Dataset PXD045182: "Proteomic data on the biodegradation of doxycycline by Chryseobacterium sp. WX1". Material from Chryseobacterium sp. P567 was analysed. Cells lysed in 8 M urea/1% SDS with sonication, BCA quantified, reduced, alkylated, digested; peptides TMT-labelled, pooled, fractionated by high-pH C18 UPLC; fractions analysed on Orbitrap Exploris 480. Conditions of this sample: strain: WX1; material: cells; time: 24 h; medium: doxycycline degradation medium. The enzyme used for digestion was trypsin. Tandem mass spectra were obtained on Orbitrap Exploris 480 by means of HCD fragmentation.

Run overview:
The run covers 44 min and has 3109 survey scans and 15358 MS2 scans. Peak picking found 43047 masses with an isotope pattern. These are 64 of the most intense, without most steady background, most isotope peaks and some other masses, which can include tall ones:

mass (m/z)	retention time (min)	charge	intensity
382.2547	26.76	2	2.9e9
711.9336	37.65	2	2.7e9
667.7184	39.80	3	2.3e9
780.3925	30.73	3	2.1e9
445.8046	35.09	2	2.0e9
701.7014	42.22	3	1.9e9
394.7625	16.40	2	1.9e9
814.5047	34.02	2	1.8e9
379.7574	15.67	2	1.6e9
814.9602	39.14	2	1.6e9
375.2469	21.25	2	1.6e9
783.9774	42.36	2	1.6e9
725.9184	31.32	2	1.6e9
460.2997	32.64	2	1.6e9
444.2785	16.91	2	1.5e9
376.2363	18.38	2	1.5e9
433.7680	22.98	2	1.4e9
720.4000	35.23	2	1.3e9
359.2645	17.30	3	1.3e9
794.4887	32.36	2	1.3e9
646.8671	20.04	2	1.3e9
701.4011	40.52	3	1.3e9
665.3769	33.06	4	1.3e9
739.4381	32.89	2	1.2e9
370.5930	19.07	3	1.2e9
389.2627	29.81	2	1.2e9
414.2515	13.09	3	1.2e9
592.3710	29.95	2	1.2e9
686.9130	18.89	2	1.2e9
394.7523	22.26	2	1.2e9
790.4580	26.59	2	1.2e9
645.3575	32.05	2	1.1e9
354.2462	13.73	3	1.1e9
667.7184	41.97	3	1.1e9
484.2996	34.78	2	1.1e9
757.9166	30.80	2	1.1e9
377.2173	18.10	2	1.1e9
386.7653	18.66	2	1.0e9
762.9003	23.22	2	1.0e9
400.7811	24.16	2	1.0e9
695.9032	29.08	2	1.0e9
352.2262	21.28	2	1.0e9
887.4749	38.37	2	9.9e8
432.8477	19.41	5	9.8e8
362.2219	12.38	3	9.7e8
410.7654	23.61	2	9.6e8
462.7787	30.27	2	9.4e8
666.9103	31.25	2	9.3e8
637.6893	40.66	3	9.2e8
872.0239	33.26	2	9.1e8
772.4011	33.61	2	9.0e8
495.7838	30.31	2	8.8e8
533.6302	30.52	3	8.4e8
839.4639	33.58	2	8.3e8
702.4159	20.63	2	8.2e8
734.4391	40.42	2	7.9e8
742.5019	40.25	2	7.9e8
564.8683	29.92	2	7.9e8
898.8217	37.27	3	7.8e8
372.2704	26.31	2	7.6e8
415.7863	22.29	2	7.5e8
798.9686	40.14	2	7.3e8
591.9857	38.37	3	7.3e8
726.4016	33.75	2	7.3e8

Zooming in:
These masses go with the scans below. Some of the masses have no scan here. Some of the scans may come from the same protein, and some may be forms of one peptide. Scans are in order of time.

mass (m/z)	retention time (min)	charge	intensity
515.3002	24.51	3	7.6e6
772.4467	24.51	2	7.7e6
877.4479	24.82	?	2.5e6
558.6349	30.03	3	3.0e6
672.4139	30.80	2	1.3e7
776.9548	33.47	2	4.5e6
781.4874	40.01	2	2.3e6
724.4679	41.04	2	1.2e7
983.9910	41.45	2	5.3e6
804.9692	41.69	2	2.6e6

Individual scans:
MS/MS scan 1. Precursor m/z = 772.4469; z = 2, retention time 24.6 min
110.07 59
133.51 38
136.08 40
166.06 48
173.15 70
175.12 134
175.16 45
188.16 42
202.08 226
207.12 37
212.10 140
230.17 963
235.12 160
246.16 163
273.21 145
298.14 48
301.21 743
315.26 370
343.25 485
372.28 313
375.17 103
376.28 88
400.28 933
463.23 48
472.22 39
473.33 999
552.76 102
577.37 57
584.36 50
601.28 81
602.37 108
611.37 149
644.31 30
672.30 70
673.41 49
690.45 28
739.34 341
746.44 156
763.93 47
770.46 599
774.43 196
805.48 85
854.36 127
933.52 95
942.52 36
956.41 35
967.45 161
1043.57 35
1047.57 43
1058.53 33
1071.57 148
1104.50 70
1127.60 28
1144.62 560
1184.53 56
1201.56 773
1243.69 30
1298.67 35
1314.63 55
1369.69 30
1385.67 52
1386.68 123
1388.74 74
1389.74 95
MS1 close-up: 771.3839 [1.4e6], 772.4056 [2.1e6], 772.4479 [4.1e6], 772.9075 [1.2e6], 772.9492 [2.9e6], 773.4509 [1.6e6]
Call: (tmt)-AVPNYPAEPK(tmt)
Confidence: confident
Fragment assignments: 136.08 = imm(Y) | 212.10 = internal-PN | 230.17 = tag ion | 273.21 = a1 | 298.14 = internal-PAE | 301.21 = b1 | 372.28 = a2 | 375.17 = internal-PNY | 376.28 = y1 | 400.28 = b2 | 472.22 = internal-PNYP | 473.33 = y2 | 584.36 = y3-H2O | 602.37 = y3 | 611.37 = b4 | 672.30 = internal-PNYPAE | 673.41 = y4 | 746.44 = a5 | 763.93 = p-NH3++ | 770.46 = y5 | 774.43 = b5 | 933.52 = y6 | 942.52 = b7 | 1043.57 = a8 | 1047.57 = y7 | 1071.57 = b8 | 1144.62 = y8 | 1243.69 = y9

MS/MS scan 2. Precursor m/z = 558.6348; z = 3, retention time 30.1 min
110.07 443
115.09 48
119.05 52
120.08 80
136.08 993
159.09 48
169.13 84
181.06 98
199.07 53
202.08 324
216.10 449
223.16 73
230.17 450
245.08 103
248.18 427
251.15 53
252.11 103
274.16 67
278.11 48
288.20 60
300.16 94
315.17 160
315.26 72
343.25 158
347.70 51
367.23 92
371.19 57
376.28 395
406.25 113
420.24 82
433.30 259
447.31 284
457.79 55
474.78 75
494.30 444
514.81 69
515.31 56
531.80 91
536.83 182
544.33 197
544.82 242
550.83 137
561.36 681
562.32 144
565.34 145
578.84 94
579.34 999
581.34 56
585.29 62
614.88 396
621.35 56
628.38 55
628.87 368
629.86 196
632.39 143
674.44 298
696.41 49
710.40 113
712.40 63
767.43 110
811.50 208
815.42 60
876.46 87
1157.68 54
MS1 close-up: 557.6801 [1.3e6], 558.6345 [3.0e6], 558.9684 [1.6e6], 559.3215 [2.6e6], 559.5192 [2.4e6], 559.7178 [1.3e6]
Call: SQVLADALDEANAK(tmt)
Confidence: confident
Fragment assignments: 199.07 = b2-NH3 | 216.10 = b2 | 230.17 = tag ion | 300.16 = internal-LAD | 315.17 = b3 | 371.19 = internal-LADA | 376.28 = y1 | 447.31 = y2 | 544.33 = y3-NH3 | 561.36 = y3 | 632.39 = y4 | 876.46 = y6

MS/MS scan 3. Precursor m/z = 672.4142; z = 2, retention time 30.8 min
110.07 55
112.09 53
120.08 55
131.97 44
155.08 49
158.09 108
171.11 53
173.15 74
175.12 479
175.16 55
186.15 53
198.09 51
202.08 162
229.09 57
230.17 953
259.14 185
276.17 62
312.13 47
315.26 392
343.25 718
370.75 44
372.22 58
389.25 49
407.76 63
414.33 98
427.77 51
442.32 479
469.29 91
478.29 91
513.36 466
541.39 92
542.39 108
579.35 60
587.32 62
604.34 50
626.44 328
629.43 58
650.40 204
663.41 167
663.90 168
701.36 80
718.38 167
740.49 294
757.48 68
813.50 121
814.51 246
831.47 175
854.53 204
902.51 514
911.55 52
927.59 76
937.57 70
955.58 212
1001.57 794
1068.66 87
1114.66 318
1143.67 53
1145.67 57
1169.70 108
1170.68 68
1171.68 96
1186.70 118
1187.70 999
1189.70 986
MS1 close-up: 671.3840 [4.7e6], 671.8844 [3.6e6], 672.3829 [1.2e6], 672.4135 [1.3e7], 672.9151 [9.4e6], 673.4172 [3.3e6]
Call: (tmt)-LVAINNTLTR
Confidence: confident
Fragment assignments: 112.09 = imm(R-NH3) | 158.09 = y1-NH3 | 171.11 = internal-VA | 175.12 = y1 | 229.09 = internal-NN | 230.17 = tag ion | 259.14 = y2-NH3 | 276.17 = y2 | 315.26 = a1 | 343.25 = b1 | 372.22 = y3-NH3 | 389.25 = y3 | 414.33 = a2 | 442.32 = b2 | 513.36 = b3 | 587.32 = y5-NH3 | 604.34 = y5 | 626.44 = b4 | 663.41 = p-H2O++ | 663.90 = p-NH3++ | 701.36 = y6-NH3 | 718.38 = y6 | 740.49 = b5 | 831.47 = y7 | 854.53 = b6 | 902.51 = y8 | 927.59 = a7 | 937.57 = b7-H2O | 955.58 = b7 | 1001.57 = y9 | 1068.66 = b8

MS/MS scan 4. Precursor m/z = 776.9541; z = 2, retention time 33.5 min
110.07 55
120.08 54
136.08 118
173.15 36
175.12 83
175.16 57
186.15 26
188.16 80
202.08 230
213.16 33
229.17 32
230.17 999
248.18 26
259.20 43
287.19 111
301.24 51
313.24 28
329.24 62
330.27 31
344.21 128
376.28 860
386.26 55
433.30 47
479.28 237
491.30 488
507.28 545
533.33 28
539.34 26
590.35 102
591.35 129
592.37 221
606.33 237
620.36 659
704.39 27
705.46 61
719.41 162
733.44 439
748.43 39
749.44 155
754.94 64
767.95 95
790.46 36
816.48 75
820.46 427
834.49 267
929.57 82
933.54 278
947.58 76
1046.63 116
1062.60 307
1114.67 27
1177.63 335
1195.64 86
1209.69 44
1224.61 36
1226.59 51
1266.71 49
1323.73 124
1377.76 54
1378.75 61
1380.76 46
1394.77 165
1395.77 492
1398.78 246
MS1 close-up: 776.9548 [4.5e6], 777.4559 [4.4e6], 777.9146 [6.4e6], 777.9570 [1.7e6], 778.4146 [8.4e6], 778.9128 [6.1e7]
Call: (tmt)-GGYIITIDDK(tmt)
Confidence: confident
Fragment assignments: 136.08 = imm(Y) | 230.17 = tag ion | 259.20 = a1 | 287.19 = b1 | 344.21 = b2 | 376.28 = y1 | 479.28 = a3 | 491.30 = y2 | 507.28 = b3 | 592.37 = a4 | 606.33 = y3 | 620.36 = b4 | 719.41 = y4 | 733.44 = b5 | 767.95 = p-H2O++ | 816.48 = b6-H2O | 820.46 = y5 | 834.49 = b6 | 929.57 = b7-H2O | 933.54 = y6 | 947.58 = b7 | 1046.63 = y7 | 1062.60 = b8 | 1177.63 = b9 | 1209.69 = y8 | 1266.71 = y9

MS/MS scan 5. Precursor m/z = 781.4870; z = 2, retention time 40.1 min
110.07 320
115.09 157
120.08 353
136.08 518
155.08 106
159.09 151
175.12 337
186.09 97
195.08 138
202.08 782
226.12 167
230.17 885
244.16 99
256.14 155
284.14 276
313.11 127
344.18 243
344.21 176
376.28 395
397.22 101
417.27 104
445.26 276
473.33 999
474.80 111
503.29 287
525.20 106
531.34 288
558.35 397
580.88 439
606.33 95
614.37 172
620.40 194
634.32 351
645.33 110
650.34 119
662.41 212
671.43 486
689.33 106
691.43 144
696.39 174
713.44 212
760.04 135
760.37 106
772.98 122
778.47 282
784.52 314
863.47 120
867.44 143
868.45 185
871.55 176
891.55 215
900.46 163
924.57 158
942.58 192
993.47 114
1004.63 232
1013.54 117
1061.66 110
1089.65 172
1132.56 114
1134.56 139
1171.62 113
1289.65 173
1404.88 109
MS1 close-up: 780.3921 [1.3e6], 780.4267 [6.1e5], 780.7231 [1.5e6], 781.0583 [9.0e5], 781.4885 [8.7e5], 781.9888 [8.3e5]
Call: (tmt)-NTILLSAFPK(tmt)
Confidence: confident
Fragment assignments: 120.08 = imm(F) | 230.17 = tag ion | 344.21 = b1 | 376.28 = y1 | 417.27 = a2 | 445.26 = b2 | 473.33 = y2 | 558.35 = b3 | 620.40 = y3 | 671.43 = b4 | 691.43 = y4 | 772.98 = p-NH3++ | 778.47 = y5 | 784.52 = b5 | 871.55 = b6 | 891.55 = y6 | 924.57 = b7-H2O | 942.58 = b7 | 1004.63 = y7 | 1061.66 = a8 | 1089.65 = b8

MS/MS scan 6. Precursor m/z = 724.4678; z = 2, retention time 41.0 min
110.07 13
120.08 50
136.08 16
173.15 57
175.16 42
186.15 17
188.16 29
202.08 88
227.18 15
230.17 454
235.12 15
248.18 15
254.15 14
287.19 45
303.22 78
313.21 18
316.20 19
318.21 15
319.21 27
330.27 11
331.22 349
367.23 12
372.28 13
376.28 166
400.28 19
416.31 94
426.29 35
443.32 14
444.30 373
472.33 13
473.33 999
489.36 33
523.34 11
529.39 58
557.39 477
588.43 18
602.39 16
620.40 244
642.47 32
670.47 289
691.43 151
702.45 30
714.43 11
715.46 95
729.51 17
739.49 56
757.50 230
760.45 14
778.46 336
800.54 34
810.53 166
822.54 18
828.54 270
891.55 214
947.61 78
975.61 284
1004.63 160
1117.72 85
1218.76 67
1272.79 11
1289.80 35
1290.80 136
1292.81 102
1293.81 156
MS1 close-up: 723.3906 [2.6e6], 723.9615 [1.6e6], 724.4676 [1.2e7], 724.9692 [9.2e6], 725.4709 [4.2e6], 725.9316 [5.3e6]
Compared with scan 5, the neutral mass is about 114.04 Da lighter. Recurring here: that scan's y1, y2, y3, y4, y5, y6 and y7. Shifted by that mass: scan 5's b2 to 331.22 (b1 here), b3 to 444.30 (b2 here), b4 to 557.39 (b3 here), b5 to 670.47 (b4 here), b6 to 757.50 (b5 here).
Call: (tmt)-TILLSAFPK(tmt)
Confidence: confident
Fragment assignments: 120.08 = imm(F) | 227.18 = internal-IL | 230.17 = tag ion | 303.22 = a1 | 331.22 = b1 | 376.28 = y1 | 416.31 = a2 | 426.29 = b2-H2O | 444.30 = b2 | 473.33 = y2 | 529.39 = a3 | 557.39 = b3 | 602.39 = y3-H2O | 620.40 = y3 | 642.47 = a4 | 670.47 = b4 | 691.43 = y4 | 715.46 = p-H2O++ | 729.51 = a5 | 739.49 = b5-H2O | 757.50 = b5 | 760.45 = y5-H2O | 778.46 = y5 | 800.54 = a6 | 810.53 = b6-H2O | 828.54 = b6 | 891.55 = y6 | 947.61 = a7 | 975.61 = b7 | 1004.63 = y7 | 1117.72 = y8

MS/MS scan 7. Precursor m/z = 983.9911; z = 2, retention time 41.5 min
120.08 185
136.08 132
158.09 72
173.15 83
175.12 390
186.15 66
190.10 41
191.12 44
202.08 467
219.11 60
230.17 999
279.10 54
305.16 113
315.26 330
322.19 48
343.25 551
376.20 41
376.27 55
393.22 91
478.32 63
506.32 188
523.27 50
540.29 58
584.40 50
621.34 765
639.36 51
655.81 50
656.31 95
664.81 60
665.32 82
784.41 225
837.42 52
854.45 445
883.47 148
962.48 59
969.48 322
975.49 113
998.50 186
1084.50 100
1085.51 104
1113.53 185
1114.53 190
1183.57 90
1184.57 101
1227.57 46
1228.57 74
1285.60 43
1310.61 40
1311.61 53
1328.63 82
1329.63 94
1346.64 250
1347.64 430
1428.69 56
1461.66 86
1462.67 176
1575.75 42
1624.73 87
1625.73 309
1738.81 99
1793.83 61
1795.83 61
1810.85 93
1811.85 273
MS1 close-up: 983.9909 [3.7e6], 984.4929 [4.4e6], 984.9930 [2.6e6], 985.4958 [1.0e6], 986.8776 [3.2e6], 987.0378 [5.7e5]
Call: (tmt)-LYDYVDDNTVFAFR
Confidence: confident
Fragment assignments: 120.08 = imm(F) | 136.08 = imm(Y) | 158.09 = y1-NH3 | 175.12 = y1 | 191.12 = internal-FA-CO | 219.11 = internal-FA | 230.17 = tag ion | 279.10 = internal-YD | 305.16 = y2-NH3 | 315.26 = a1 | 322.19 = y2 | 343.25 = b1 | 376.20 = y3-NH3 | 393.22 = y3 | 478.32 = a2 | 506.32 = b2 | 523.27 = y4-NH3 | 540.29 = y4 | 621.34 = b3 | 639.36 = y5 | 664.81 = y11-H2O++ | 665.32 = y11-H2O++ iso1 | 784.41 = b4 | 837.42 = y7-NH3 | 854.45 = y7 | 883.47 = b5 | 969.48 = y8 | 975.49 = p-NH3++ | 998.50 = b6 | 1084.50 = y9 | 1085.51 = y9 iso1 | 1113.53 = b7 | 1114.53 = b7 iso1 | 1183.57 = y10 | 1184.57 = y10 iso1 | 1227.57 = b8 | 1310.61 = b9-H2O | 1311.61 = b9-H2O iso1 | 1328.63 = b9 | 1329.63 = b9 iso1 | 1346.64 = y11 | 1461.66 = y12 | 1624.73 = y13

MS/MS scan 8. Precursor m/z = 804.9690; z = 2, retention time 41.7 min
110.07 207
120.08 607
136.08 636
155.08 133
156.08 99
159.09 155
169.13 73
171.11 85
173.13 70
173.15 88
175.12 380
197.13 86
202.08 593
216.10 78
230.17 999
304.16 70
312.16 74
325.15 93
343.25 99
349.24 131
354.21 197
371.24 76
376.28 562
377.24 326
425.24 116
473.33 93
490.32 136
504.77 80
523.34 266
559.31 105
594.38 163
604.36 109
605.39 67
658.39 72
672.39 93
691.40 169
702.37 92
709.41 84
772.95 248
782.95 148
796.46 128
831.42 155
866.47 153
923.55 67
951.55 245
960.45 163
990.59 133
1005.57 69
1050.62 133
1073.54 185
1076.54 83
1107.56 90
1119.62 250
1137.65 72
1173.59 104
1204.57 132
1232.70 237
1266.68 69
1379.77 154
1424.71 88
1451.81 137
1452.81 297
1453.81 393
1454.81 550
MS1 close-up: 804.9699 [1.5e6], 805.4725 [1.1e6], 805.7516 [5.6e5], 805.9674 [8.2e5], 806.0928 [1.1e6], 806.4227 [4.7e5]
Call: (tmt)-FINSLFVSTPVR
Confidence: confident
Fragment assignments: 120.08 = imm(F) | 175.12 = y1 | 230.17 = tag ion | 349.24 = a1 | 354.21 = y3-NH3 | 371.24 = y3 | 377.24 = b1 | 490.32 = b2 | 604.36 = b3 | 658.39 = y6 | 691.40 = b4 | 796.46 = p-NH3++ | 951.55 = b6 | 1005.57 = y9 | 1050.62 = b7 | 1119.62 = y10 | 1137.65 = b8 | 1232.70 = y11

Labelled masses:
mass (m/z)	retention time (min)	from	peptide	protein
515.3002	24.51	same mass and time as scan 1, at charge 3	(tmt)-AVPNYPAEPK(tmt)	Isocitrate dehydrogenase [NADP] (A0A0N0IXX7)
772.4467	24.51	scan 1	(tmt)-AVPNYPAEPK(tmt)	Isocitrate dehydrogenase [NADP] (A0A0N0IXX7)
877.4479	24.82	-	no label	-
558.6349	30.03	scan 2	SQVLADALDEANAK(tmt)	a variant or close relative of Isocitrate dehydrogenase [NADP] (A0A0N0IXX7)
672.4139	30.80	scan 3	(tmt)-LVAINNTLTR	T9SS type A sorting domain-containing protein (A0A411DI31)
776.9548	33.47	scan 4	(tmt)-GGYIITIDDK(tmt)	T9SS type A sorting domain-containing protein (A0A411DI31)
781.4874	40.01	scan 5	(tmt)-NTILLSAFPK(tmt)	M penetrans family 1 protein (A0A411DRA0)
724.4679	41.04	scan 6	(tmt)-TILLSAFPK(tmt)	M penetrans family 1 protein (A0A411DRA0)
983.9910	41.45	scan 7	(tmt)-LYDYVDDNTVFAFR	Acetyl-CoA hydrolase/transferase family protein (A0A411DQA6)
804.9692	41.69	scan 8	(tmt)-FINSLFVSTPVR	Acetyl-CoA hydrolase/transferase family protein (A0A411DQA6)

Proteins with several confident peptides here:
- Scans 1 and 2: 2 peptides of Isocitrate dehydrogenase [NADP] (AOB46_01205, A0A0N0IXX7, Chryseobacterium indologenes) or of its close relatives.
- Scans 3 and 4: 2 peptides of T9SS type A sorting domain-containing protein (EU348_02115, A0A411DI31, Chryseobacterium indologenes). These scans cover residues 243-252 and 990-999 of its 1011 residues.
- Scans 5 and 6: 2 peptides of M penetrans family 1 protein (EU348_17600, A0A411DRA0, Chryseobacterium indologenes). These scans cover residues 126-135 of its 164 residues.
- Scans 7 and 8: 2 peptides of Acetyl-CoA hydrolase/transferase family protein (EU348_15525, A0A411DQA6, Chryseobacterium indologenes). These scans cover residues 69-80 and 270-283 of its 424 residues.